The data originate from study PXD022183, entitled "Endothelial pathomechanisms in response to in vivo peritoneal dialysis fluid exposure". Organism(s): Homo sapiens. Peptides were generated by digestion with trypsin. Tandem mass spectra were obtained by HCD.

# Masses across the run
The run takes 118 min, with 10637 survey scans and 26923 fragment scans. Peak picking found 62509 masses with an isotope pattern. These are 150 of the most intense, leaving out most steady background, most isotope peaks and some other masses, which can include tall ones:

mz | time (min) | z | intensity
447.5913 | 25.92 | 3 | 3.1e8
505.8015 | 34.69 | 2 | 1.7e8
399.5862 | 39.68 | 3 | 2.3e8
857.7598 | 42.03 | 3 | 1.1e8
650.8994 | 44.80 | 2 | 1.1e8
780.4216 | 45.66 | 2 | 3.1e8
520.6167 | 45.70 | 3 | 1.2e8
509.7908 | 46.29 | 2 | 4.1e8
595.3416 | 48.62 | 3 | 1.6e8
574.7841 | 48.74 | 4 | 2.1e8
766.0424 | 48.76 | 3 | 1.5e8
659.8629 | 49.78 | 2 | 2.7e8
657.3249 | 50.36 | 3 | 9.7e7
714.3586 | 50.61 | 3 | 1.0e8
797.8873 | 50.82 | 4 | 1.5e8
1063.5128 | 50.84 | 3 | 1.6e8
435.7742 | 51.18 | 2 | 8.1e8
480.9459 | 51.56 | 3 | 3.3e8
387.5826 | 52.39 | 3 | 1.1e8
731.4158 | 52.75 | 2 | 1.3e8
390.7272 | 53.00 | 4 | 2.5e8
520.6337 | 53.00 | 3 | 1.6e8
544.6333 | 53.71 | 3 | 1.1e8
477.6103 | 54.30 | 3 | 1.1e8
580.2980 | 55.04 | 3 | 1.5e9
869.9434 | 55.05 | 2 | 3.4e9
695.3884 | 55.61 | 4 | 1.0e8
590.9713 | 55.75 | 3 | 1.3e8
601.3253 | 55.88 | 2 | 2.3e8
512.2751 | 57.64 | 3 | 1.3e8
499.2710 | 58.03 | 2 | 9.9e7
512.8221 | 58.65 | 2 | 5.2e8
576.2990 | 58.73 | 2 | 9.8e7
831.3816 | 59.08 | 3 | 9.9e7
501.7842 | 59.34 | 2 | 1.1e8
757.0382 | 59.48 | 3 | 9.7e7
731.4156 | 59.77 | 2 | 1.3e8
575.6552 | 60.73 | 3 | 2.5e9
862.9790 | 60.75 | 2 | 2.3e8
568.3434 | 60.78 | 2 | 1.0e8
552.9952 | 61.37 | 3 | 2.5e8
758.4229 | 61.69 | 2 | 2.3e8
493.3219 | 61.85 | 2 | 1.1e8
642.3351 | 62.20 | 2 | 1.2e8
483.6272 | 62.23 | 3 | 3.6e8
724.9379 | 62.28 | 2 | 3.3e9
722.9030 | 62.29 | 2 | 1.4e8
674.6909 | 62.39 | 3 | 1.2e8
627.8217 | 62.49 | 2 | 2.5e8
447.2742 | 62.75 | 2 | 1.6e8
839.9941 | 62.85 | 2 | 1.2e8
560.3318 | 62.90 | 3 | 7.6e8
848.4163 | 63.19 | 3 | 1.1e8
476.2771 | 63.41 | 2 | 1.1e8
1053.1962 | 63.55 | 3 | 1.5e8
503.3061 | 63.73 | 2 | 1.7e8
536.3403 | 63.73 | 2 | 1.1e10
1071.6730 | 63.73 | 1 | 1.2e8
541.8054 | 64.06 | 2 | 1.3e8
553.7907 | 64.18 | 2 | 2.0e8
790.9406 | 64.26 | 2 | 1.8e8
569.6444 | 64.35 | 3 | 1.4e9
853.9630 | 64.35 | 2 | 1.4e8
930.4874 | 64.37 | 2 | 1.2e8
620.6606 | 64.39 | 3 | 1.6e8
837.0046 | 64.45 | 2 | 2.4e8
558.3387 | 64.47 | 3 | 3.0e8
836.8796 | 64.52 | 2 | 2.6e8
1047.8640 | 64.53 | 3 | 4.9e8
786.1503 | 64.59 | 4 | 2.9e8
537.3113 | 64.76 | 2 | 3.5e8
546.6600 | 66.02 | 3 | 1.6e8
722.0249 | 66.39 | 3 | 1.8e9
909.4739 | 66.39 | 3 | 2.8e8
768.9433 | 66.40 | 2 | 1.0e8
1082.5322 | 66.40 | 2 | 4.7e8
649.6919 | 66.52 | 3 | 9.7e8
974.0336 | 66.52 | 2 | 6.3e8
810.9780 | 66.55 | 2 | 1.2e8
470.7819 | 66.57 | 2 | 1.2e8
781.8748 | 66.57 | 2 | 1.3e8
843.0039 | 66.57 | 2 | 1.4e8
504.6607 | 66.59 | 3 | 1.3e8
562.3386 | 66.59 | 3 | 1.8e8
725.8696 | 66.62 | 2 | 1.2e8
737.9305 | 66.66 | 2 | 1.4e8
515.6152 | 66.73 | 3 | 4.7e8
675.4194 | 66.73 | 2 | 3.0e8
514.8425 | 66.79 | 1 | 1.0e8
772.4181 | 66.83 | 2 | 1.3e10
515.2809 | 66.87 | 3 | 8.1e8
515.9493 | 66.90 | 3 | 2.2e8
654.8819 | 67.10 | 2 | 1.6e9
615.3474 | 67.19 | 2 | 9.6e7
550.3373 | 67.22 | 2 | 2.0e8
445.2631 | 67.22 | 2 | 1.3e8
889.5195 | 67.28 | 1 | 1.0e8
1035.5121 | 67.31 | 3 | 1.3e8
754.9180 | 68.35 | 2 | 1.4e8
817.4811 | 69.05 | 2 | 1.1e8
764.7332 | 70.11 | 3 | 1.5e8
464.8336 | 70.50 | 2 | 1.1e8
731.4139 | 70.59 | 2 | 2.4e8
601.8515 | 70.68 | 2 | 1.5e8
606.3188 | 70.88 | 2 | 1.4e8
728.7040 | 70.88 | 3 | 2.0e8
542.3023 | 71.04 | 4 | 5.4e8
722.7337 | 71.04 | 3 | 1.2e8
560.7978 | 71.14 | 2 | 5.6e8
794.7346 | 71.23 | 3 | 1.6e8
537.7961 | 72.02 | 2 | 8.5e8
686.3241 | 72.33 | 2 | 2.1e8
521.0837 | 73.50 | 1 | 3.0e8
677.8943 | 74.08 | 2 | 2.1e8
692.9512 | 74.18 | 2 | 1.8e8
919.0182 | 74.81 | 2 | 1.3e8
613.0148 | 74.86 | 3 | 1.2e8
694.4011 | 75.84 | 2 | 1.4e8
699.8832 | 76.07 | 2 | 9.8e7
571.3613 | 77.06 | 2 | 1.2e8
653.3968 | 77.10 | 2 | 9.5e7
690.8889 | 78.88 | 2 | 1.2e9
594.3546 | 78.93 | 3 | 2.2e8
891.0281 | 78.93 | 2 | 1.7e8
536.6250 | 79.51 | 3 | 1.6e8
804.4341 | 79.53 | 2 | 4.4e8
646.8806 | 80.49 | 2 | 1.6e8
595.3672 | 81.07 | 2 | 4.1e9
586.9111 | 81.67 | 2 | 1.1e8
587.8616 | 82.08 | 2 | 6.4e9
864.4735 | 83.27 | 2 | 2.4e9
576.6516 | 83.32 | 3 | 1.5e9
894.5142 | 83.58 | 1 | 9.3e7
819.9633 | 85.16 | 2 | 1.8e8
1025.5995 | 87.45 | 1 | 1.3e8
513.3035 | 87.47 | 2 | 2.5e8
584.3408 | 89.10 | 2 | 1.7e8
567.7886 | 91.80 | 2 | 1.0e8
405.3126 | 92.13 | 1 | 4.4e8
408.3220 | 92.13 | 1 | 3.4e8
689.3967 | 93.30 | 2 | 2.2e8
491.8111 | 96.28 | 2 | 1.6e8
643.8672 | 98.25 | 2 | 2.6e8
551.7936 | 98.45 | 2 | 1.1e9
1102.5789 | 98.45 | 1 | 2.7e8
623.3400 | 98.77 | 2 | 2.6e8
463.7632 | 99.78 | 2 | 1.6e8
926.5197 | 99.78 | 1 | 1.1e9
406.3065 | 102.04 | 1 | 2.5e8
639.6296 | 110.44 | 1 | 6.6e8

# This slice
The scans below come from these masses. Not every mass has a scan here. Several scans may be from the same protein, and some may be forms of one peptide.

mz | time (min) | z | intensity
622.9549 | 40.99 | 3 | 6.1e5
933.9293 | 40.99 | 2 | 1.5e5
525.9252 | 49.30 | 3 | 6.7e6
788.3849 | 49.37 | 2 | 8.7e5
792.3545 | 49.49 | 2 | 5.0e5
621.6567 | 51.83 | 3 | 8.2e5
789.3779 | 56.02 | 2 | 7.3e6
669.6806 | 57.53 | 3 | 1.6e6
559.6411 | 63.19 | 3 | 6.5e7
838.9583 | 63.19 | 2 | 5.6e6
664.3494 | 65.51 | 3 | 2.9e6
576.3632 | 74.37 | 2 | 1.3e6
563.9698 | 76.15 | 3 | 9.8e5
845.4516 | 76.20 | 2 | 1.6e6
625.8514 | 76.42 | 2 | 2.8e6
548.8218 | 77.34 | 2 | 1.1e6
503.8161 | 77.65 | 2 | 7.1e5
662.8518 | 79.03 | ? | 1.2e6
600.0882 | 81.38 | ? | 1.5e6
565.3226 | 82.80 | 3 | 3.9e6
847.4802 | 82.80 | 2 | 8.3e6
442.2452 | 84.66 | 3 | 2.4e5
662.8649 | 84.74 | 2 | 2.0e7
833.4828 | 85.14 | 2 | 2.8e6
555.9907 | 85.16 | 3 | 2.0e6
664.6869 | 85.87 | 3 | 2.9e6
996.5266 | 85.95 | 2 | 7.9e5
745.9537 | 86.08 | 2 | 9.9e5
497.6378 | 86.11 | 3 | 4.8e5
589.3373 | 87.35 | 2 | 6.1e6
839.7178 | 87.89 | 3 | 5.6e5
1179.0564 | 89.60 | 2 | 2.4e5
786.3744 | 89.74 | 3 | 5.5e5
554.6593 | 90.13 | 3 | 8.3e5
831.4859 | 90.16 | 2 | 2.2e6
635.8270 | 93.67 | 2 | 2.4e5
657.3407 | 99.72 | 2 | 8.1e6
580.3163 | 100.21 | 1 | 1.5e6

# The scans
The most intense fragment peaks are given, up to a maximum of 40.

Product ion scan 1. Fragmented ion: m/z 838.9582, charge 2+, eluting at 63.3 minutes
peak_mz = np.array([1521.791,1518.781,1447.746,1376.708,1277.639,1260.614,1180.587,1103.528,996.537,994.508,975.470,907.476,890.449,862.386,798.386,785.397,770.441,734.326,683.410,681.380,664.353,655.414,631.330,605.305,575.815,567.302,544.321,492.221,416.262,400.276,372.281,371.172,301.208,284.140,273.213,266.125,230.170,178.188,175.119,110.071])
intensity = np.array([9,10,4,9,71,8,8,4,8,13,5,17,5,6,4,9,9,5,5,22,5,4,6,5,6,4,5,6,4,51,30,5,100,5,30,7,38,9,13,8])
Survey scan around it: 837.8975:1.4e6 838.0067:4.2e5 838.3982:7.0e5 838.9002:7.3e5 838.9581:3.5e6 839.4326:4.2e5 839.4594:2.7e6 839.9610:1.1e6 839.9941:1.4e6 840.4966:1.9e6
Fragment annotation:
y1	175.119
y3	416.262
y4	544.321
y5	681.380
y7	907.476
y8	994.508
y9	1180.587
y10	1277.639
y11	1376.708
b1	301.208
b2	400.276
b4	683.410
b5	770.441
b7	996.537
b8++	567.302
b9++	631.330
y5-NH3	664.353
y7-NH3	890.449
y10-NH3	1260.614
a1	273.213
a2	372.281
a4	655.414
int HQ	266.125
int PW	284.140
int PWS	371.172
int PEHQ	492.221
int PEHQL	605.305
int PWSPEH	734.326
immonium H	110.071
whole tag	230.170
Likeliest peptide: [TMT6plex]-AVPWSPEHQLQR (99%)
Source protein: Amine oxidase [copper-containing] 3 (AOC3, Q16853)

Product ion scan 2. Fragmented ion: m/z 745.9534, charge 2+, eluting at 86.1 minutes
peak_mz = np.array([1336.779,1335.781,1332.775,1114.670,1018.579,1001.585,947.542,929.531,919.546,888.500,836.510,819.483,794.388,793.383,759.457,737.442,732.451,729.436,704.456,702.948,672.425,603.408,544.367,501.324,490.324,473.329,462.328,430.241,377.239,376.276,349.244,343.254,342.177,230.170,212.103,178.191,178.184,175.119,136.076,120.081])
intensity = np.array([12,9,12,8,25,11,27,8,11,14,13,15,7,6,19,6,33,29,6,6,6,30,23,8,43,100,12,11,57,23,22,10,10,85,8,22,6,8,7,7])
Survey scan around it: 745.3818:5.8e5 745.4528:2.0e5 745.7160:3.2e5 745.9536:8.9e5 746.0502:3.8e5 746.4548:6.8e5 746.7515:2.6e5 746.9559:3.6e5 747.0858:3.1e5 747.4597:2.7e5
Fragment annotation:
y1	376.276
y2	473.329
y3	544.367
y4	672.425
y5	759.457
y6	888.500
y7	1001.585
y8	1114.670
b1	377.239
b2	490.324
b3	603.408
b4	732.451
b5	819.483
b6	947.542
b7	1018.579
b6-H2O	929.531
a1	349.244
a2	462.328
a4	704.456
a6	919.546
p-NH3++	737.442
immonium F	120.081
whole tag	230.170
Likeliest peptide: [TMT6plex]-FLLESQAPK[TMT6plex] (99%)
Source protein: Amine oxidase [copper-containing] 3 (AOC3, Q16853)

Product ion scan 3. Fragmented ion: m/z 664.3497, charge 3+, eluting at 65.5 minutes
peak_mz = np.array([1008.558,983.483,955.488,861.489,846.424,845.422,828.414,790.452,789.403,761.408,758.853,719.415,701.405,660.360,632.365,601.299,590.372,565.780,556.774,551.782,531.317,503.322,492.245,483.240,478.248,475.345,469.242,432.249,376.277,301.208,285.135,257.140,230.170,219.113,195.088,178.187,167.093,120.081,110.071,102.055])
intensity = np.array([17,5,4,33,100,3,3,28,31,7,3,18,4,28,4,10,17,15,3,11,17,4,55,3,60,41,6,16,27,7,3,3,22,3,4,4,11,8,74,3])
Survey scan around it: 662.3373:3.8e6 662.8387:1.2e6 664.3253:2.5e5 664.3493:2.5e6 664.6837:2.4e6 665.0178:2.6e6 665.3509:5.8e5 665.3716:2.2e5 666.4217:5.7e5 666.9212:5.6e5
Fragment annotation:
y1	376.277
y2	475.345
y3	590.372
y4	719.415
y5	790.452
y6	861.489
y7	1008.558
b1	301.208
b2	432.249
b3	531.317
b4	660.360
b5	789.403
b6	846.424
b7	983.483
b7++	492.245
b8++	565.780
b9++	601.299
b12++	758.853
y4-H2O	701.405
b6-H2O	828.414
b7-H2O++	483.240
b8-H2O++	556.774
a3	503.322
a4	632.365
a5	761.408
a7	955.488
int GH-CO	167.093
int GH	195.088
int FA	219.113
int HF-CO	257.140
int HF	285.135
immonium E	102.055
immonium H	110.071
immonium F	120.081
whole tag	230.170
Likeliest peptide: [TMT6plex]-AMVEEGHFAAEDVK[TMT6plex] (99%)
Source protein: Spectrin alpha chain, non-erythrocytic 1 (SPTAN1, Q13813)

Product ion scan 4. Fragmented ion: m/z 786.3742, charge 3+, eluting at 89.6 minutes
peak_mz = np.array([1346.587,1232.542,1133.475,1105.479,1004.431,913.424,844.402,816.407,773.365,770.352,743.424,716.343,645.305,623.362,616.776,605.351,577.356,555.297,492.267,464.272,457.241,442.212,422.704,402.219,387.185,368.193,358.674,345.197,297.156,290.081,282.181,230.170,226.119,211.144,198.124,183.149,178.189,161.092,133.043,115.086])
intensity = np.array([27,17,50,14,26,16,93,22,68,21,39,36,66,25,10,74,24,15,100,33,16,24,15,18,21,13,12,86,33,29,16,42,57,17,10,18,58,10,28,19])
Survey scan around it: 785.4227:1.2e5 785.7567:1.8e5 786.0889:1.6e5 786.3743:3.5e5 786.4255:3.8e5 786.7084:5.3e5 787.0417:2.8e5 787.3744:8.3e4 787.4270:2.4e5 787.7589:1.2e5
Fragment annotation:
y2	161.092
y5	457.241
b2	402.219
b4	645.305
b5	716.343
b6	773.365
b7	844.402
b8	1004.431
b9	1133.475
b10	1232.542
b11	1346.587
a7	816.407
a9	1105.479
int PLA	282.181
int PQA	297.156
int PQAA	368.193
int PLAC[Carbamidomethyl]	442.212
int PLAC[Carbamidomethyl]L	555.297
immonium C(cam)	133.043
whole tag	230.170
Likeliest peptide: [TMT6plex]-GDQDAGAC[Carbamidomethyl]EVNPLAC[Carbamidomethyl]LPQAAA (98%)
Source protein: Amine oxidase [copper-containing] 3 (AOC3, Q16853)

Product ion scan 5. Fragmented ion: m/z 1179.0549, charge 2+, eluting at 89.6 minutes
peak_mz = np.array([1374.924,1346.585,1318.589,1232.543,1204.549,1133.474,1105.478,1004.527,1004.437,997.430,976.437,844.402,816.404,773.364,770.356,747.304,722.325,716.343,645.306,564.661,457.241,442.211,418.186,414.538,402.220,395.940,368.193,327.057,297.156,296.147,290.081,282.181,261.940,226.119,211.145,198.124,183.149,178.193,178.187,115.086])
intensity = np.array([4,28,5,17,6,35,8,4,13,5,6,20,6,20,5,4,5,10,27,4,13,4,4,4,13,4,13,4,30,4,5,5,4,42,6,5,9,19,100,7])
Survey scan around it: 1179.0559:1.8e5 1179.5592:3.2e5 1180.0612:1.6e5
The same neutral mass as scan 4, at another charge and at about the same time. The peaks in common include that scan's b5, b6, b7, b8, b9, b10, b11 and y5.
Fragment annotation:
y5	457.241
b2	402.220
b4	645.306
b5	716.343
b6	773.364
b7	844.402
b8	1004.437
b9	1133.474
b10	1232.543
b11	1346.585
a7	816.404
a8	976.437
a9	1105.478
a10	1204.549
a11	1318.589
int PLA	282.181
int PQA	297.156
int PQAA	368.193
int PLAC[Carbamidomethyl]	442.211
Likeliest peptide: [TMT6plex]-GDQDAGAC[Carbamidomethyl]EVNPLAC[Carbamidomethyl]LPQAAA (99%)
Source protein: Amine oxidase [copper-containing] 3 (AOC3, Q16853)

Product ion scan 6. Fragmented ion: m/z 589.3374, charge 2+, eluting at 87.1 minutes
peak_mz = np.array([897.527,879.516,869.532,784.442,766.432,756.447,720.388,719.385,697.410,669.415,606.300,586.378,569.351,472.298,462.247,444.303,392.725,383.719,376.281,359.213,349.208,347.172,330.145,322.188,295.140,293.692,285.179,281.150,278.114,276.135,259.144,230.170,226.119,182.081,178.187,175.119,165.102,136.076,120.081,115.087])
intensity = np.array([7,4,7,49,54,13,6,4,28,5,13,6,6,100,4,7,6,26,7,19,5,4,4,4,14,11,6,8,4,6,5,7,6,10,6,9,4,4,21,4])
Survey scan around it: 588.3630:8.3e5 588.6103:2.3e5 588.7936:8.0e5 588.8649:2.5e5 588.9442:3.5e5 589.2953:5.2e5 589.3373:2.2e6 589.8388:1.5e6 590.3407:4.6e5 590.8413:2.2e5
Fragment annotation:
y1	182.081
y2	281.150
b1	359.213
b2	472.298
b3	569.351
b4	697.410
b5	784.442
b6	897.527
b5-H2O	766.432
b6-H2O	879.516
a2	444.303
a4	669.415
a5	756.447
a6	869.532
int PQ	226.119
immonium Y	136.076
whole tag	230.170
Likeliest peptide: [TMT6plex]-ELPQSIVY (99%)
Source protein: EGF-containing fibulin-like extracellular matrix protein 1 (EFEMP1, Q12805)

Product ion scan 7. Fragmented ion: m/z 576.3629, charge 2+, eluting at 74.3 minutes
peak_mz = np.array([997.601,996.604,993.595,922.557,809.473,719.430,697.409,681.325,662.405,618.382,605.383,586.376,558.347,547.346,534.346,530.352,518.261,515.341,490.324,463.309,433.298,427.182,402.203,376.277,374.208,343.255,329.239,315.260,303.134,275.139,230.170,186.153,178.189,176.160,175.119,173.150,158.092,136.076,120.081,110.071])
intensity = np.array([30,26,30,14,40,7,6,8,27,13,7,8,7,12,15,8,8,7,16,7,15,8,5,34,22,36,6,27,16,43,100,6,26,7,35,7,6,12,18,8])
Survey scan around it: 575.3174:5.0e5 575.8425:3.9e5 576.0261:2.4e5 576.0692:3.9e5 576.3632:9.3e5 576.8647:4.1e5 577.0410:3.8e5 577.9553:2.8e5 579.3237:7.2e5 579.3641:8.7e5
Fragment annotation:
y1	376.277
y2	433.298
y3	534.346
y4	605.383
y5	662.405
y6	809.473
b1	343.255
b2	490.324
b3	547.346
b4	618.382
b5	719.430
a1	315.260
immonium F	120.081
whole tag	230.170
Likeliest peptide: [TMT6plex]-LFGATGK[TMT6plex] (99%)
Source protein: Amine oxidase [copper-containing] 3 (AOC3, Q16853)

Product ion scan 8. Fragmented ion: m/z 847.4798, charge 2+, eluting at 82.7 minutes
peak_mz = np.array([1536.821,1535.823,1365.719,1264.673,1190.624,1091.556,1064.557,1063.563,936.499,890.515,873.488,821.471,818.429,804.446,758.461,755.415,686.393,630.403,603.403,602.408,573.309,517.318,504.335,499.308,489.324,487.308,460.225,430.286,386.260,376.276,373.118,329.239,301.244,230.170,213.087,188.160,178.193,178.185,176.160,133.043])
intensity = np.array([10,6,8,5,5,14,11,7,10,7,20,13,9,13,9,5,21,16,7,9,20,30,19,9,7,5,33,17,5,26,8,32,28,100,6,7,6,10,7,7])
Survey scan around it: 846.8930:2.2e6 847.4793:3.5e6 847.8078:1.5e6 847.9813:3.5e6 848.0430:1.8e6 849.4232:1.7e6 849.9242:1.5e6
Fragment annotation:
y1	376.276
y2	504.335
y3	603.403
y4	821.471
y5	936.499
y6	1064.557
y8	1264.673
y9	1365.719
b1	329.239
b2	430.286
b3	517.318
b4	630.403
b5	758.461
b6	873.488
b7	1091.556
b8	1190.624
y2-NH3	487.308
y4-NH3	804.446
b3-H2O	499.308
a1	301.244
a3	489.324
a4	602.408
a7	1063.563
whole tag	230.170
Likeliest peptide: [TMT6plex]-VTSIQDW[Dioxidation]VQK[TMT6plex] (90%)
Source protein: Haptoglobin (HP, P00738)

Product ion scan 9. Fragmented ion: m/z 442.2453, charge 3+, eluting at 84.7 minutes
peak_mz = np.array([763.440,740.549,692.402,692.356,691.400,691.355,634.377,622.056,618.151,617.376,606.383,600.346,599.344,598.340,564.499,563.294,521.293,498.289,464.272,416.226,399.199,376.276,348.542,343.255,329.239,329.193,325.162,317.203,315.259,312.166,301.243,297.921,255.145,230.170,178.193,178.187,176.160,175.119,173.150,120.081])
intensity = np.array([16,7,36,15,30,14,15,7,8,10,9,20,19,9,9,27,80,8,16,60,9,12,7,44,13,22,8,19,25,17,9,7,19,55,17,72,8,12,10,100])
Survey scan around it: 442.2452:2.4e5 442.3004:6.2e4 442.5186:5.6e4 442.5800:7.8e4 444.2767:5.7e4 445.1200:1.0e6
Fragment annotation:
y1	175.119
y3	329.193
y4	416.226
y5	563.294
y7	691.355
b1	317.203
b2	464.272
b3	521.293
b4	634.377
b5	691.400
y2-NH3	255.145
y3-NH3	312.166
y4-NH3	399.199
a4	606.383
immonium F	120.081
whole tag	230.170
Likeliest peptide: [TMT6plex]-SFGLGAFSGPR (99%)
Source protein: Amine oxidase [copper-containing] 3 (AOC3, Q16853)

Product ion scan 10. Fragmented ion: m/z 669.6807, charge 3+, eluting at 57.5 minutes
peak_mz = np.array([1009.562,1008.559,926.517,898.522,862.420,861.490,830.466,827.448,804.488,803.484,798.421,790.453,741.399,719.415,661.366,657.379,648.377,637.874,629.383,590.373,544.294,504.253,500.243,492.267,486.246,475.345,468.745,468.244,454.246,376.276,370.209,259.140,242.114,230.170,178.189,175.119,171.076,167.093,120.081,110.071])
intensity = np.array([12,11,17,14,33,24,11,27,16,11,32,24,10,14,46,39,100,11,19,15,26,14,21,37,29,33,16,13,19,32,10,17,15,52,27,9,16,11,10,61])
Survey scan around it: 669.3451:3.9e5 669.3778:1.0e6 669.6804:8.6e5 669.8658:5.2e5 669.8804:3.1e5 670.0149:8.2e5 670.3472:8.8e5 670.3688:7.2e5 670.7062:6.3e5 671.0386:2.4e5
Against scan 3, the neutral mass is about 15.99 Da heavier. The peaks in common include scan 3's y1, y2, y3, y4, y5, y6 and y7. Moved by the same mass, divided by the ion's charge: that scan's b6 to 862.420, b7++ to 500.243.
Fragment annotation:
y1	376.276
y2	475.345
y3	590.373
y4	719.415
y5	790.453
y6	861.490
y7	1008.559
b6	862.420
b7++	500.243
b5-CH4SO	741.399
b6-CH4SO	798.421
immonium H	110.071
immonium F	120.081
whole tag	230.170
y7 M+1	1009.562
Likeliest peptide: [TMT6plex]-AM[Oxidation]VEEGHFAAEDVK[TMT6plex] (99%)
Source protein: Spectrin alpha chain, non-erythrocytic 1 (SPTAN1, Q13813)

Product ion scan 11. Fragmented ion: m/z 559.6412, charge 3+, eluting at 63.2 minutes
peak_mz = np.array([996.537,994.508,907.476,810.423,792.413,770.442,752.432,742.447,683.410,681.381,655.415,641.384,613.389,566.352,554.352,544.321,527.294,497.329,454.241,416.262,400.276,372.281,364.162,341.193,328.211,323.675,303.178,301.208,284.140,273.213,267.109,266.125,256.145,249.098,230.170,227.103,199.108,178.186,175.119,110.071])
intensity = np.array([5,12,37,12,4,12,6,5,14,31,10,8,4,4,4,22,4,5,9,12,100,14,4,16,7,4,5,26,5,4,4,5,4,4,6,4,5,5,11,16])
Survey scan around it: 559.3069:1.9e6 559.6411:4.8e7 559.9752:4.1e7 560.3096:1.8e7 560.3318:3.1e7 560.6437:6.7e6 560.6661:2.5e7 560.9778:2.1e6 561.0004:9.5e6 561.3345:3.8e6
The same neutral mass as scan 1, at another charge and at about the same time. Recurring here: scan 1's b5, b7, y1, y3, y4, y5, y7 and y8.
Fragment annotation:
y1	175.119
y2	303.178
y3	416.262
y4	544.321
y5	681.381
y5++	341.193
y6	810.423
y7	907.476
y7++	454.241
y8	994.508
b1	301.208
b2	400.276
b3	497.329
b4	683.410
b5	770.442
b7	996.537
y4-NH3	527.294
y6-H2O	792.413
b5-H2O	752.432
a1	273.213
a2	372.281
a4	655.415
a5	742.447
int PE-CO	199.108
int PE	227.103
int EH-H2O	249.098
int PW-CO	256.145
int HQ	266.125
int EH	267.109
int PW	284.140
int PEH	364.162
immonium H	110.071
whole tag	230.170
Likeliest peptide: [TMT6plex]-AVPWSPEHQLQR (99%)
Source protein: Amine oxidase [copper-containing] 3 (AOC3, Q16853)

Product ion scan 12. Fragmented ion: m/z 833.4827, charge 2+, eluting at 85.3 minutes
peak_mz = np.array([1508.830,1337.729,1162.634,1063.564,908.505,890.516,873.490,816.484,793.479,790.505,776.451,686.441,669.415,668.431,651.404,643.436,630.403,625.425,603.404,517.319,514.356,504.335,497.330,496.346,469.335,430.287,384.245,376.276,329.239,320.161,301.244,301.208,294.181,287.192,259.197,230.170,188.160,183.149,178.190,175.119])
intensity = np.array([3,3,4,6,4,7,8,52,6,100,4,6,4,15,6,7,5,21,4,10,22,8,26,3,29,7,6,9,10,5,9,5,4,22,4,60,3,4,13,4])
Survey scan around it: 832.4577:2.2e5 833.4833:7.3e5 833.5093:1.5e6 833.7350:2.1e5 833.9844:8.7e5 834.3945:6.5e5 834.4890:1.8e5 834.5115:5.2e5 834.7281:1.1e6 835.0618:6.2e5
Relative to scan 8, this peptide measures about 27.99 Da lighter. Shared peaks include scan 8's b1, b2, b3, b4, b6, y1, y2 and y3. Shifted by that mass: that scan's b7 to 1063.564, b8 to 1162.634, y4 to 793.479, y5 to 908.505, y9 to 1337.729.
Fragment annotation:
y1	376.276
y2	504.335
y3	603.404
y4	793.479
y5	908.505
y9	1337.729
b1	329.239
b2	430.287
b3	517.319
b4	630.403
b6	873.490
b7	1063.564
b8	1162.634
y4-NH3	776.451
a1	301.244
whole tag	230.170
Likeliest peptide: [TMT6plex]-VTSIQDW[Trp->Kynurenin]VQK[TMT6plex] (90%)
Source protein: Haptoglobin (HP, P00738)

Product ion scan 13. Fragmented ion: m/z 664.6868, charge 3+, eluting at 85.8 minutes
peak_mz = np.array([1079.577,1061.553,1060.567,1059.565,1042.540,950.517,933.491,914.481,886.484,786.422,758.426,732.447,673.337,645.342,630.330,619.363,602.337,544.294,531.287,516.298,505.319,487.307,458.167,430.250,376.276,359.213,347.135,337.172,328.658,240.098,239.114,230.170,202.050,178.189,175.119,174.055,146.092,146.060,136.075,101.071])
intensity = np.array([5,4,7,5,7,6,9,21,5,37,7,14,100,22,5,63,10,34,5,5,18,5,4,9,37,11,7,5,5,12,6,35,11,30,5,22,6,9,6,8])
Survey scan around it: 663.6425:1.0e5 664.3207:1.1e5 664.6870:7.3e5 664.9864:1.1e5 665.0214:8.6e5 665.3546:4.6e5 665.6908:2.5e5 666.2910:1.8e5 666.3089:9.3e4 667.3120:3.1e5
Fragment annotation:
y1	376.276
y2	505.319
y3	619.363
y4	732.447
y5	950.517
b1	359.213
b2	430.250
b3	544.294
b4	673.337
b5	786.422
b6	914.481
b7	1042.540
y2-H2O	487.307
y3-NH3	602.337
y5-NH3	933.491
y6-H2O	1060.567
y6-NH3	1061.553
a3	516.298
a4	645.342
a5	758.426
a6	886.484
int QW[Dioxidation]	347.135
immonium Q	101.071
whole tag	230.170
Likeliest peptide: [TMT6plex]-EANELQQW[Dioxidation]INEK[TMT6plex] (90%)
Source protein: Spectrin alpha chain, non-erythrocytic 1 (SPTAN1, Q13813)

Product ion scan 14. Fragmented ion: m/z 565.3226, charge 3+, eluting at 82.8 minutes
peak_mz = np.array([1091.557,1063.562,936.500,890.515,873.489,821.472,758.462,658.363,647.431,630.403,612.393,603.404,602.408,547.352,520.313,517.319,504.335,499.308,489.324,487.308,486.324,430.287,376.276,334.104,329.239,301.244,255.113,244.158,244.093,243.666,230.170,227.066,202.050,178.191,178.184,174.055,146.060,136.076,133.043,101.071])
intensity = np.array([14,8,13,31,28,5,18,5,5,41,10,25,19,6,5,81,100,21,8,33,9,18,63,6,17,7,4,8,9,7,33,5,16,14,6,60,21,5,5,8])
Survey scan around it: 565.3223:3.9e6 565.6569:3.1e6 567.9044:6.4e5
Same neutral mass as scan 8, at another charge and at about the same time. The peaks in common include scan 8's b5, b6, b7, y1, y2, y3, y4 and y5.
Fragment annotation:
y1	376.276
y2	504.335
y3	603.404
y4	821.472
y5	936.500
b1	329.239
b2	430.287
b3	517.319
b4	630.403
b5	758.462
b6	873.489
b7	1091.557
y2-H2O	486.324
y2-NH3	487.308
y2-NH3++	244.158
b3-H2O	499.308
b4-H2O	612.393
a1	301.244
a3	489.324
a4	602.408
a7	1063.562
int QD	244.093
int DW[Dioxidation]	334.104
immonium Q	101.071
whole tag	230.170
Likeliest peptide: [TMT6plex]-VTSIQDW[Dioxidation]VQK[TMT6plex] (90%)
Source protein: Haptoglobin (HP, P00738)

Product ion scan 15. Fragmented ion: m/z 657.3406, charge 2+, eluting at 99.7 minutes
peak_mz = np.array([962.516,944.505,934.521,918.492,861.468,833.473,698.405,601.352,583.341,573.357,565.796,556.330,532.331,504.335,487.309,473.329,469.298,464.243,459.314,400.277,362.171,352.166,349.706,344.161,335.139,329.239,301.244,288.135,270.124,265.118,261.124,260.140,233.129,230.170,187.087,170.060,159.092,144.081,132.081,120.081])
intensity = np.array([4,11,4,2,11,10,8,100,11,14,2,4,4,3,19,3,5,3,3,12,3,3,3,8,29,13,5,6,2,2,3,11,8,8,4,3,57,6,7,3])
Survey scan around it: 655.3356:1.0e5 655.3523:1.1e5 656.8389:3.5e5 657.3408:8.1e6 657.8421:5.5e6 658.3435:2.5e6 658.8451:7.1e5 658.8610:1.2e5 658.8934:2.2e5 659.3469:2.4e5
Fragment annotation:
y2	352.166
b1	329.239
b2	400.277
b3	487.309
b4	601.352
b5	698.405
b6	861.468
b7	962.516
b3-H2O	469.298
b4-H2O	583.341
b7-H2O	944.505
a1	301.244
a3	459.314
a4	573.357
a6	833.473
a7	934.521
int PY-CO	233.129
int TW-CO	260.140
int PY	261.124
int YT	265.118
int TW-H2O	270.124
int TW	288.135
int PYT-H2O	344.161
int PYT	362.171
immonium F	120.081
immonium W	159.092
whole tag	230.170
Likeliest peptide: [TMT6plex]-VASNPYTWF (99%)
Source protein: Spectrin alpha chain, non-erythrocytic 1 (SPTAN1, Q13813)

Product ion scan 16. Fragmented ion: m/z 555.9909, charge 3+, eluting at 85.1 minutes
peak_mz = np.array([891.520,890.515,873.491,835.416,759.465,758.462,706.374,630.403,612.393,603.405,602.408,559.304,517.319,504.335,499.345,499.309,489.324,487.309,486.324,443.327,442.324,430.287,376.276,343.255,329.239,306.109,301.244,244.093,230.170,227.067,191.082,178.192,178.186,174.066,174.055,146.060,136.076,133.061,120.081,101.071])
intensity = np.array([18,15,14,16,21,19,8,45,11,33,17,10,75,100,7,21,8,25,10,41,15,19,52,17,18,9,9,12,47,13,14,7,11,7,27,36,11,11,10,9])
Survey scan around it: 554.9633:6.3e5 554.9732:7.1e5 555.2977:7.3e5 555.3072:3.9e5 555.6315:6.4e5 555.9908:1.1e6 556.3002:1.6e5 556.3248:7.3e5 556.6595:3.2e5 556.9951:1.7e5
The same neutral mass as scan 12, at another charge and at about the same time. Recurring here: that scan's b1, b2, b3, b4, b6, y1, y2 and y3.
Fragment annotation:
y1	376.276
y2	504.335
y3	603.405
b1	329.239
b2	430.287
b3	517.319
b4	630.403
b5	758.462
b6	873.491
y2-H2O	486.324
y2-NH3	487.309
b3-H2O	499.309
b4-H2O	612.393
a1	301.244
a3	489.324
a4	602.408
int QD	244.093
int DW[Trp->Kynurenin]	306.109
immonium Q	101.071
whole tag	230.170
Likeliest peptide: [TMT6plex]-VTSIQDW[Trp->Kynurenin]VQK[TMT6plex] (90%)
Source protein: Haptoglobin (HP, P00738)

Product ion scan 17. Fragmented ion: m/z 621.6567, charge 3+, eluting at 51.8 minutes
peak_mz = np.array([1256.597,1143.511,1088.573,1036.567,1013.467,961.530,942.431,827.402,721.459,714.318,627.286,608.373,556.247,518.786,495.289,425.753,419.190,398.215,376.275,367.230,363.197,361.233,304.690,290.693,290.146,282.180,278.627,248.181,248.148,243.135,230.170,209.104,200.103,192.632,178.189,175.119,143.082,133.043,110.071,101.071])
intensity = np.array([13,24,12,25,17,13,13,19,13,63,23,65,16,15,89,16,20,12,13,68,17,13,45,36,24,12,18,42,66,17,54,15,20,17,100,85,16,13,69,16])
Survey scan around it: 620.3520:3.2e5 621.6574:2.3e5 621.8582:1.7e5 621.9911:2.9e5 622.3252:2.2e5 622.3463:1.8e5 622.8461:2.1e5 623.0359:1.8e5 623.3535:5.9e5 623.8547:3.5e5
Fragment annotation:
y1	175.119
y2	290.146
y3	419.190
y4	556.247
y4++	278.627
y5	627.286
y6	714.318
y7	827.402
y8	942.431
y9	1013.467
b1	367.230
b2	495.289
b2++	248.148
b3	608.373
b3++	304.690
b4	721.459
b4++	361.233
b5++	425.753
b7	1036.567
b7++	518.786
int AH	209.104
int LE	243.135
immonium Q	101.071
immonium H	110.071
whole tag	230.170
Likeliest peptide: [TMT6plex]-HQLLEADISAHEDR (99%)
Source protein: Spectrin alpha chain, non-erythrocytic 1 (SPTAN1, Q13813)

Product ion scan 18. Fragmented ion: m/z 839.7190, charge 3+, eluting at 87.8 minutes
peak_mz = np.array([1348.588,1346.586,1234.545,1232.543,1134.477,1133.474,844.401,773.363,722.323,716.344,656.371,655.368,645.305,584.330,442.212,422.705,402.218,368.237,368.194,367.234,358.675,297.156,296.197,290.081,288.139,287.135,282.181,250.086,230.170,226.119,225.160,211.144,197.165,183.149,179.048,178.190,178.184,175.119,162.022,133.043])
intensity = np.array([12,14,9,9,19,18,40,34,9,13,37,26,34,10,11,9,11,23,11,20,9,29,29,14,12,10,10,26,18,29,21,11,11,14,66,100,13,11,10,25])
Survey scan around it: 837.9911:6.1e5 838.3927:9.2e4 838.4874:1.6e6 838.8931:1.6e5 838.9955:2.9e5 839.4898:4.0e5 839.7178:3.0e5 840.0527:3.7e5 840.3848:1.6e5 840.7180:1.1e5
Relative to scan 4, this peptide measures about 160.03 Da heavier. Shared peaks include scan 4's b2, b4, b5, b6, b7, b9, b10 and b11.
Fragment annotation:
y1	179.048
y2	250.086
b2	402.218
b4	645.305
b5	716.344
b6	773.363
b7	844.401
b9	1133.474
b10	1232.543
b11	1346.586
int PLA	282.181
int PQA	297.156
int PQAA	368.194
int PLAC[Carbamidomethyl]	442.212
immonium C(cam)	133.043
whole tag	230.170
b9 M+1	1134.477
Likeliest peptide: [TMT6plex]-GDQDAGAC[Carbamidomethyl]EVNPLAC[Carbamidomethyl]LPQAAAC[Carbamidomethyl] (90%)
Source protein: Amine oxidase [copper-containing] 3 (AOC3, Q16853)

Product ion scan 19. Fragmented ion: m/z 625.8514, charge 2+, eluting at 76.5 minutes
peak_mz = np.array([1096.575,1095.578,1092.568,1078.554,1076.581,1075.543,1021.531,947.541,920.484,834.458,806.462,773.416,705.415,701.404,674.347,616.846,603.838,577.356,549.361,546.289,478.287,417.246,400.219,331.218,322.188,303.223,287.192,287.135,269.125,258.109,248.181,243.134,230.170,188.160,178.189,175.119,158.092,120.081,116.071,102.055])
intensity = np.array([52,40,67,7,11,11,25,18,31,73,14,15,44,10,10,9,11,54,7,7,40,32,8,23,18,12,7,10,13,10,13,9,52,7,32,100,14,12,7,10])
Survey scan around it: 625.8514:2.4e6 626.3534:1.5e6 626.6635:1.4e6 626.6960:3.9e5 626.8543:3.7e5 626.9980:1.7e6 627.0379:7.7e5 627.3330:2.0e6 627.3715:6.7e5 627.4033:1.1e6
Fragment annotation:
y1	175.119
y3	417.246
y4	546.289
y5	674.347
y6	773.416
y7	920.484
b1	331.218
b2	478.287
b3	577.356
b4	705.415
b5	834.458
b6	947.541
b7	1076.581
y1-NH3	158.092
y2-NH3	287.135
y3-NH3	400.219
a1	303.223
a3	549.361
a5	806.462
p-H2O++	616.846
int EL	243.134
int QE	258.109
immonium E	102.055
immonium F	120.081
whole tag	230.170
Likeliest peptide: [TMT6plex]-TFVQELER (99%)
Source protein: Unconventional myosin-XVIIIa (MYO18A, Q92614)

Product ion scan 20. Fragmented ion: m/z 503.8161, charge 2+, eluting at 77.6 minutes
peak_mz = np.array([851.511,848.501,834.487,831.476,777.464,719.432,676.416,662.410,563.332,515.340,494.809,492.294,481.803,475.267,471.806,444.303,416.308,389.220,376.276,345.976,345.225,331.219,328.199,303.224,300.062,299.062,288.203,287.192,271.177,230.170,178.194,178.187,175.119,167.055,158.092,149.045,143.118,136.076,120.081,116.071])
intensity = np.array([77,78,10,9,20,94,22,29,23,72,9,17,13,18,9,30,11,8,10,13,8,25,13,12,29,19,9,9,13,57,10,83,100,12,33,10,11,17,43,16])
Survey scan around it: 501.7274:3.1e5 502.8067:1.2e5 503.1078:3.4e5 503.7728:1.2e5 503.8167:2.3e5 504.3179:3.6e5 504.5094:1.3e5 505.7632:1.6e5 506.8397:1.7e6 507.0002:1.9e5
Fragment annotation:
y1	175.119
y2	288.203
y3	345.225
y4	492.294
y5	563.332
y6	676.416
b1	331.219
b2	444.303
b3	515.340
b4	662.410
b5	719.432
y1-NH3	158.092
y2-NH3	271.177
y3-NH3	328.199
y4-NH3	475.267
a1	303.224
a2	416.308
p-H2O++	494.809
int IAFG	389.220
immonium F	120.081
whole tag	230.170
Likeliest peptide: [TMT6plex]-TIAFGIR (99%)
Source protein: 2-methoxy-6-polyprenyl-1,4-benzoquinol methylase, mitochondrial (COQ5, Q5HYK3)

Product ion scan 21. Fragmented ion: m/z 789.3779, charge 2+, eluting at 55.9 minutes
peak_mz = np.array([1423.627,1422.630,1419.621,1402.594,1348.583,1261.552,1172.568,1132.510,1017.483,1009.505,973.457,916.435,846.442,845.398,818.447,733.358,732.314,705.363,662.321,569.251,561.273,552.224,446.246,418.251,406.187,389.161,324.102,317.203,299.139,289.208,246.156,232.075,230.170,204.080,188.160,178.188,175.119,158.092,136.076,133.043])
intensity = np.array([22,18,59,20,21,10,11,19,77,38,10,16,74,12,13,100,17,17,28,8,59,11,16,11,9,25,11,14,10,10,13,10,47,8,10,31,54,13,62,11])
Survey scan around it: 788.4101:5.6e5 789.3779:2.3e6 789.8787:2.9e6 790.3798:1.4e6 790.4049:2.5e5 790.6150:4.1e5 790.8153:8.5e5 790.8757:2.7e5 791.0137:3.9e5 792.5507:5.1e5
Fragment annotation:
y1	175.119
y2	246.156
y3	406.187
y4	569.251
y5	732.314
y6	845.398
y7	916.435
y8	1017.483
y9	1132.510
y10	1261.552
b1	317.203
b2	446.246
b3	561.273
b4	662.321
b5	733.358
b6	846.442
b7	1009.505
b8	1172.568
y1-NH3	158.092
y3-NH3	389.161
y4-NH3	552.224
a1	289.208
a2	418.251
a5	705.363
a6	818.447
int C[Carbamidomethyl]A-CO	204.080
int C[Carbamidomethyl]A	232.075
int YC[Carbamidomethyl]	324.102
immonium C(cam)	133.043
immonium Y	136.076
whole tag	230.170
Likeliest peptide: [TMT6plex]-SEDTALYYC[Carbamidomethyl]AR (99%)

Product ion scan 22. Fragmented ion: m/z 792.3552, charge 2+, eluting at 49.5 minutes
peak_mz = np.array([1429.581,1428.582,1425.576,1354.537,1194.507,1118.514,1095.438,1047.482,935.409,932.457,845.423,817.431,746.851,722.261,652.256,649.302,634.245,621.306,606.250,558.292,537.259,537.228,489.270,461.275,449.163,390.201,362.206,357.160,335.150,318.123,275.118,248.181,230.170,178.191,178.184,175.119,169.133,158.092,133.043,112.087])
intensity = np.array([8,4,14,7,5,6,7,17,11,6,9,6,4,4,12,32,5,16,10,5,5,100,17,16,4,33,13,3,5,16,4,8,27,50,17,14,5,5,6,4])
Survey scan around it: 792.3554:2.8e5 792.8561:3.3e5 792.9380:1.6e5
Fragment annotation:
y1	175.119
y2	335.150
y4	537.228
y5	652.256
y8	935.409
y9	1095.438
y10	1194.507
b1	390.201
b2	489.270
b3	649.302
b5	845.423
b6	932.457
b7	1047.482
b8	1118.514
y1-NH3	158.092
y2-NH3	318.123
y3-NH3	449.163
y6-NH3	722.261
a1	362.206
a2	461.275
a3	621.306
a5	817.431
int VC[Carbamidomethyl]P	357.160
immonium R-NH3	112.087
immonium C(cam)	133.043
whole tag	230.170
Likeliest peptide: [TMT6plex]-C[Carbamidomethyl]VC[Carbamidomethyl]PVSN[Deamidated]AMC[Carbamidomethyl]R (99%)
Source protein: EGF-containing fibulin-like extracellular matrix protein 1 (EFEMP1, Q12805)

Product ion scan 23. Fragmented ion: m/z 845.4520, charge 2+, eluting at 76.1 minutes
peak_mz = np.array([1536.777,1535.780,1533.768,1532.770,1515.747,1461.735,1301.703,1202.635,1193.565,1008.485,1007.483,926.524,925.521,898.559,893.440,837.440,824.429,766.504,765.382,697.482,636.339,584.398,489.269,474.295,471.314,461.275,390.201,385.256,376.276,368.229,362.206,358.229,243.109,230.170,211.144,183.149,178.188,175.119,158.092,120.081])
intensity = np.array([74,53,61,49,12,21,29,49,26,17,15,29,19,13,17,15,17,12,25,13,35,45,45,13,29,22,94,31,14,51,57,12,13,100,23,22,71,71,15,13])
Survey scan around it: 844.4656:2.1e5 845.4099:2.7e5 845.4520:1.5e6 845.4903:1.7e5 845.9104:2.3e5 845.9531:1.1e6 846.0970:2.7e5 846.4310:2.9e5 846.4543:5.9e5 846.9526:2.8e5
Fragment annotation:
y1	175.119
y3	385.256
y8	925.521
b1	390.201
b2	489.269
b3	636.339
b4	765.382
b5	893.440
b6	1007.483
y1-NH3	158.092
y3-NH3	368.229
a1	362.206
a2	461.275
immonium F	120.081
whole tag	230.170
b6 M+1	1008.485
Likeliest peptide: [TMT6plex]-C[Carbamidomethyl]VFEQNQGLPLR (99%)
Source protein: Amine oxidase [copper-containing] 3 (AOC3, Q16853)

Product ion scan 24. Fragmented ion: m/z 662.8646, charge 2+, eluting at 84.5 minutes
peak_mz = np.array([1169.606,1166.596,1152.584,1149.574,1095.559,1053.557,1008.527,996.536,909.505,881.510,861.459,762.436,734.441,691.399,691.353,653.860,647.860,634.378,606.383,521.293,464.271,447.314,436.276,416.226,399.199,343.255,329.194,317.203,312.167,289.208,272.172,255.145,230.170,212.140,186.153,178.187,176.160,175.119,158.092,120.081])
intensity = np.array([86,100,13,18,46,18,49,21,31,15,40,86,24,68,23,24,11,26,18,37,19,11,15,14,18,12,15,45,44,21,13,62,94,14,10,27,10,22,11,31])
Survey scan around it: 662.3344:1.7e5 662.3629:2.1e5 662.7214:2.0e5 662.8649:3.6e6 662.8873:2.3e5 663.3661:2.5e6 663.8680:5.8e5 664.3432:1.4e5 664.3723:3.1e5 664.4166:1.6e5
Same neutral mass as scan 9, in a different charge state and at about the same time. Shared peaks include scan 9's b2, b3, b4, b5, y1, y3, y4 and y7.
Fragment annotation:
y1	175.119
y2	272.172
y3	329.194
y4	416.226
y7	691.353
y9	861.459
y10	1008.527
b1	317.203
b2	464.271
b3	521.293
b4	634.378
b5	691.399
b6	762.436
b7	909.505
b8	996.536
b9	1053.557
y1-NH3	158.092
y2-NH3	255.145
y3-NH3	312.167
y4-NH3	399.199
a1	289.208
a2	436.276
a4	606.383
a6	734.441
a7	881.510
p-H2O++	653.860
immonium F	120.081
whole tag	230.170
Likeliest peptide: [TMT6plex]-SFGLGAFSGPR (99%)
Source protein: Amine oxidase [copper-containing] 3 (AOC3, Q16853)

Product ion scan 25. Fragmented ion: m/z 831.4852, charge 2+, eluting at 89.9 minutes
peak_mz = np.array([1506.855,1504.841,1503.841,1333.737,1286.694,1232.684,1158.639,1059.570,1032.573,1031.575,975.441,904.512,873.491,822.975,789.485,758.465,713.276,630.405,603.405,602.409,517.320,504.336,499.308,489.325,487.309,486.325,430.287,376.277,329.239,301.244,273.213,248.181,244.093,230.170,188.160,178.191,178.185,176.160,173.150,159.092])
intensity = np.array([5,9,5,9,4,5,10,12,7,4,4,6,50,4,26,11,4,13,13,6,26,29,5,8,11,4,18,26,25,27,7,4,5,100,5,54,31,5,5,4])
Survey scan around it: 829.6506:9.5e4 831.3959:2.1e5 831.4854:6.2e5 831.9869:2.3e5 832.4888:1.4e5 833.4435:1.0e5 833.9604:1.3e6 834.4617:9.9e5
Relative to scan 12, the neutral mass is about 4.00 Da lighter. Recurring here: scan 12's b1, b2, b3, b4, b6, y1, y2 and y3. Moved by the same mass: that scan's b7 to 1059.570, b8 to 1158.639, y4 to 789.485, y5 to 904.512, y9 to 1333.737.
Fragment annotation:
y1	376.277
y2	504.336
y3	603.405
y4	789.485
y5	904.512
y6	1032.573
y8	1232.684
y9	1333.737
b1	329.239
b2	430.287
b3	517.320
b4	630.405
b5	758.465
b6	873.491
b7	1059.570
b8	1158.639
b9	1286.694
y2-H2O	486.325
y2-NH3	487.309
b3-H2O	499.308
a1	301.244
a3	489.325
a4	602.409
a7	1031.575
p-NH3++	822.975
int QD	244.093
immonium W	159.092
whole tag	230.170
Likeliest peptide: [TMT6plex]-VTSIQDWVQK[TMT6plex] (99%)
Source protein: Haptoglobin (HP, P00738)

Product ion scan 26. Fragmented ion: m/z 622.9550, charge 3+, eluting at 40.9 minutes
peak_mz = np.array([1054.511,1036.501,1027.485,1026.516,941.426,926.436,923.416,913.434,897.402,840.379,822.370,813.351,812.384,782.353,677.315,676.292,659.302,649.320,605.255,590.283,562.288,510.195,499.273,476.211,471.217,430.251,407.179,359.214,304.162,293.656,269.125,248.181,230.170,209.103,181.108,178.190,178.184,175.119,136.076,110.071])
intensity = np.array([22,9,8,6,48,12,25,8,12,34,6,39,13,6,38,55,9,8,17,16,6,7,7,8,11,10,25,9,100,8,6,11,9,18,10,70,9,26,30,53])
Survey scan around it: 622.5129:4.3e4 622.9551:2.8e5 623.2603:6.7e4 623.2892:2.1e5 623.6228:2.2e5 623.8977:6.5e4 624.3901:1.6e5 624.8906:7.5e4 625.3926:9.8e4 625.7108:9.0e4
Fragment annotation:
y1	175.119
y2	304.162
y4	476.211
y5	605.255
y6	676.292
y7	813.351
y7++	407.179
y8	926.436
y9	1027.485
b1	359.214
b2	430.251
b3	590.283
b4	677.315
b5	840.379
b6	941.426
b7	1054.511
b12++	782.353
b4-H2O	659.302
b5-H2O	822.370
b6-H2O	923.416
b7-H2O	1036.501
a3	562.288
a4	649.320
a5	812.384
a6	913.434
a7	1026.516
int HA-CO	181.108
int HA	209.103
immonium H	110.071
immonium Y	136.076
whole tag	230.170
Likeliest peptide: [TMT6plex]-EAC[Carbamidomethyl]SYTIHAEGDER (99%)
Source protein: Malonate--CoA ligase ACSF3, mitochondrial (ACSF3, Q4G176)

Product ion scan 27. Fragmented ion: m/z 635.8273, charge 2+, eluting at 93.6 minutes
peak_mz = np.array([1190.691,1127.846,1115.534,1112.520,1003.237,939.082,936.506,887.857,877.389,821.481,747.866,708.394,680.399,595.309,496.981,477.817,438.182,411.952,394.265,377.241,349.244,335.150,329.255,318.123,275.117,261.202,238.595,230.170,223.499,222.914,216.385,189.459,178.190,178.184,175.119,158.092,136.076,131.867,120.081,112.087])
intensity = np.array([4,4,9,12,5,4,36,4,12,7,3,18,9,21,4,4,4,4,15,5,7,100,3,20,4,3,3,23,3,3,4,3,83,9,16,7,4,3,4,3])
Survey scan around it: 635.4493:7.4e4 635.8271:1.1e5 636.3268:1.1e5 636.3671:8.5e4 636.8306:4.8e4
Fragment annotation:
y1	175.119
y2	335.150
b1	377.241
b2	595.309
b3	708.394
b4	821.481
b5	936.506
y1-NH3	158.092
y2-NH3	318.123
y6-NH3	877.389
a1	349.244
a3	680.399
immonium R-NH3	112.087
immonium F	120.081
whole tag	230.170
Likeliest peptide: [TMT6plex]-FW[Dioxidation]LIDC[Carbamidomethyl]R (90%)
Source protein: Ankyrin-2 (ANK2, Q01484)

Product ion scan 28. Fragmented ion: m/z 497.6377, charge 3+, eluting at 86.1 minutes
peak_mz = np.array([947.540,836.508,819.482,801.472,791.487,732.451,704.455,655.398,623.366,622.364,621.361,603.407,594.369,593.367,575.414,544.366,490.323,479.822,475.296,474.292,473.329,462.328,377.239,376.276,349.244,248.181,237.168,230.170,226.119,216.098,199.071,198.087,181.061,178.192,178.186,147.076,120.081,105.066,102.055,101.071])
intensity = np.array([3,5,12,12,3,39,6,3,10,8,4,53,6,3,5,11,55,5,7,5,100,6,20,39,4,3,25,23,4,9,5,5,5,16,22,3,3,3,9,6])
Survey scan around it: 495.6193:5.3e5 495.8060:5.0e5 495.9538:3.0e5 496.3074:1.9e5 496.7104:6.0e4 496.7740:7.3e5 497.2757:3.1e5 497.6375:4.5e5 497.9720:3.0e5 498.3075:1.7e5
The same neutral mass as scan 2, at another charge and at about the same time. The peaks in common include that scan's b2, b3, b4, b5, b6, y1, y2 and y3.
Fragment annotation:
y1	376.276
y2	473.329
y2++	237.168
y3	544.366
b1	377.239
b2	490.323
b3	603.407
b4	732.451
b5	819.482
b6	947.540
y4-NH3	655.398
b5-H2O	801.472
a1	349.244
a2	462.328
a3	575.414
a4	704.455
a5	791.487
int SQ-H2O	198.087
int SQ	216.098
immonium Q	101.071
immonium E	102.055
immonium F	120.081
whole tag	230.170
Likeliest peptide: [TMT6plex]-FLLESQAPK[TMT6plex] (99%)
Source protein: Amine oxidase [copper-containing] 3 (AOC3, Q16853)

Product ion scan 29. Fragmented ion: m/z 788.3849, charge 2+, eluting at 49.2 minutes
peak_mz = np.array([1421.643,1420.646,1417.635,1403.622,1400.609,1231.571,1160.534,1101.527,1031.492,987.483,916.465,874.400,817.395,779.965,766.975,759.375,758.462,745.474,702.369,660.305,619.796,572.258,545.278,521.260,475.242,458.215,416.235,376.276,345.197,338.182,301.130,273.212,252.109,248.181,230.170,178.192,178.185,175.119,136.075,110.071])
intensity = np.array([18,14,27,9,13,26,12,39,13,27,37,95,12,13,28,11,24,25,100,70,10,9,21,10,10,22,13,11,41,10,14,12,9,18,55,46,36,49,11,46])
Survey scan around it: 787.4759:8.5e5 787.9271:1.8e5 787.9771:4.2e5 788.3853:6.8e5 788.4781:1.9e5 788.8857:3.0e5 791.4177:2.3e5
Fragment annotation:
y1	175.119
y2	338.182
y3	475.242
y5	702.369
y6	817.395
y7	916.465
y8	1031.492
y9	1160.534
y10	1231.571
b1	345.197
b2	416.235
b3	545.278
b4	660.305
b5	759.375
b6	874.400
b7	987.483
b8	1101.527
b9++	619.796
y3-NH3	458.215
y4-NH3	572.258
int NH	252.109
int HY	301.130
immonium H	110.071
immonium Y	136.075
whole tag	230.170
Likeliest peptide: [TMT6plex]-DAEDVDLNHYR (99%)
Source protein: Protein phosphatase 1 regulatory subunit 7 (PPP1R7, Q15435)

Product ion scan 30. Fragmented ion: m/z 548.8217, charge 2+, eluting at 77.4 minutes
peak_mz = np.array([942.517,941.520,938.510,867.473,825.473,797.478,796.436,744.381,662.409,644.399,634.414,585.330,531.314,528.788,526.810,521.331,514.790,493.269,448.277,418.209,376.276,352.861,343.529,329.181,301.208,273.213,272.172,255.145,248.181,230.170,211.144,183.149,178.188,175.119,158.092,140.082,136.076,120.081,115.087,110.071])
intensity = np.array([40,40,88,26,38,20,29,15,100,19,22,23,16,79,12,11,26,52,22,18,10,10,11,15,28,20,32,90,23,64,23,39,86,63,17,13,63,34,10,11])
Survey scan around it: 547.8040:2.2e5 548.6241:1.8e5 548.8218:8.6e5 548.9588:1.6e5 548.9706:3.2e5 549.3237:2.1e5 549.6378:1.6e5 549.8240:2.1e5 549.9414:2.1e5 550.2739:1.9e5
Fragment annotation:
y1	175.119
y2	272.172
y6	796.436
b1	301.208
b2	448.277
b4	662.409
b5	825.473
y1-NH3	158.092
y2-NH3	255.145
y3-NH3	418.209
b3-H2O	531.314
b4-H2O	644.399
a1	273.213
a3	521.331
a4	634.414
a5	797.478
immonium F	120.081
immonium Y	136.076
whole tag	230.170
Likeliest peptide: [TMT6plex]-AFTLYPR (95%)
Source protein: FYVE, RhoGEF and PH domain-containing protein 5 (FGD5, Q6ZNL6)

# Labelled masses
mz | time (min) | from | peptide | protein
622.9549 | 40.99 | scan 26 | [TMT6plex]-EAC[Carbamidomethyl]SYTIHAEGDER | ACSF3
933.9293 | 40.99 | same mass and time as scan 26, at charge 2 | [TMT6plex]-EAC[Carbamidomethyl]SYTIHAEGDER | ACSF3
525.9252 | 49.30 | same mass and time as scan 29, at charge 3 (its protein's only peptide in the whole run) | [TMT6plex]-DAEDVDLNHYR | PPP1R7 (rests on one peptide)
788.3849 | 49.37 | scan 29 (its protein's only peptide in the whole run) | [TMT6plex]-DAEDVDLNHYR | PPP1R7 (rests on one peptide)
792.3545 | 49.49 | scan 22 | [TMT6plex]-C[Carbamidomethyl]VC[Carbamidomethyl]PVSN[Deamidated]AMC[Carbamidomethyl]R | EFEMP1
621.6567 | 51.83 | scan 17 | [TMT6plex]-HQLLEADISAHEDR | SPTAN1
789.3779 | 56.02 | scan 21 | [TMT6plex]-SEDTALYYC[Carbamidomethyl]AR | -
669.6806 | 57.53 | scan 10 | [TMT6plex]-AM[Oxidation]VEEGHFAAEDVK[TMT6plex] | SPTAN1
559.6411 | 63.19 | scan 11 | [TMT6plex]-AVPWSPEHQLQR | AOC3
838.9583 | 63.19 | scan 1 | [TMT6plex]-AVPWSPEHQLQR | AOC3
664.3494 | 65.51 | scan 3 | [TMT6plex]-AMVEEGHFAAEDVK[TMT6plex] | SPTAN1
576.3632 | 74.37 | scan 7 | [TMT6plex]-LFGATGK[TMT6plex] | AOC3
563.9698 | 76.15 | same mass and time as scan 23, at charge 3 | [TMT6plex]-C[Carbamidomethyl]VFEQNQGLPLR | AOC3
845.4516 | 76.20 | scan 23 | [TMT6plex]-C[Carbamidomethyl]VFEQNQGLPLR | AOC3
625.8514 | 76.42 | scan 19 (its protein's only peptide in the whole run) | [TMT6plex]-TFVQELER | MYO18A (rests on one peptide)
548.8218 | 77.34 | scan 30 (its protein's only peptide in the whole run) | [TMT6plex]-AFTLYPR | FGD5 (rests on one peptide)
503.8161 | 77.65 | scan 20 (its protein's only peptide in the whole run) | [TMT6plex]-TIAFGIR | COQ5 (rests on one peptide)
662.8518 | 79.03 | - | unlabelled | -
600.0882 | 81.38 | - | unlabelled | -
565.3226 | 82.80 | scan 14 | [TMT6plex]-VTSIQDW[Dioxidation]VQK[TMT6plex] | HP
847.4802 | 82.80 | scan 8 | [TMT6plex]-VTSIQDW[Dioxidation]VQK[TMT6plex] | HP
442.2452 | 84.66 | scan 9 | [TMT6plex]-SFGLGAFSGPR | AOC3
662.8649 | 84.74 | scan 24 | [TMT6plex]-SFGLGAFSGPR | AOC3
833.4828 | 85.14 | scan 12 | [TMT6plex]-VTSIQDW[Trp->Kynurenin]VQK[TMT6plex] | HP
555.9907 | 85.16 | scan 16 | [TMT6plex]-VTSIQDW[Trp->Kynurenin]VQK[TMT6plex] | HP
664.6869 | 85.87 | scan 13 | [TMT6plex]-EANELQQW[Dioxidation]INEK[TMT6plex] | SPTAN1
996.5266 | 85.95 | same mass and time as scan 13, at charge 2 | [TMT6plex]-EANELQQW[Dioxidation]INEK[TMT6plex] | SPTAN1
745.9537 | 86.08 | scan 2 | [TMT6plex]-FLLESQAPK[TMT6plex] | AOC3
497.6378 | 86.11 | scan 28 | [TMT6plex]-FLLESQAPK[TMT6plex] | AOC3
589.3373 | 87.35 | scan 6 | [TMT6plex]-ELPQSIVY | EFEMP1
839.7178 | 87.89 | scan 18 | [TMT6plex]-GDQDAGAC[Carbamidomethyl]EVNPLAC[Carbamidomethyl]LPQAAAC[Carbamidomethyl] | AOC3
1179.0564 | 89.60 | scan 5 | [TMT6plex]-GDQDAGAC[Carbamidomethyl]EVNPLAC[Carbamidomethyl]LPQAAA | AOC3
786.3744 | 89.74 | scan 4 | [TMT6plex]-GDQDAGAC[Carbamidomethyl]EVNPLAC[Carbamidomethyl]LPQAAA | AOC3
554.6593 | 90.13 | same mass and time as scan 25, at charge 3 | [TMT6plex]-VTSIQDWVQK[TMT6plex] | HP
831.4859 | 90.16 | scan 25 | [TMT6plex]-VTSIQDWVQK[TMT6plex] | HP
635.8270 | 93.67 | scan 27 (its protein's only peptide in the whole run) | [TMT6plex]-FW[Dioxidation]LIDC[Carbamidomethyl]R | ANK2 (rests on one peptide)
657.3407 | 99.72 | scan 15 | [TMT6plex]-VASNPYTWF | SPTAN1
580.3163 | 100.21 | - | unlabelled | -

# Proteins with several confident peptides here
- Scans 1, 2, 4, 5, 7, 9, 11, 18, 23, 24 and 28: 7 peptides of Amine oxidase [copper-containing] 3 (AOC3, Q16853). These scans cover residues 338-348, 415-423, 430-441, 500-506, 550-561 and 727-748 of its 763 residues.
- Scans 3, 10, 13, 15 and 17: 4 peptides of Spectrin alpha chain, non-erythrocytic 1 (SPTAN1, Q13813). These scans cover residues 849-862, 1099-1110, 1700-1713 and 2162-2170 of its 2472 residues.
- Scans 6 and 22: 2 peptides of EGF-containing fibulin-like extracellular matrix protein 1 (EFEMP1, Q12805). These scans cover residues 377-395 of its 493 residues.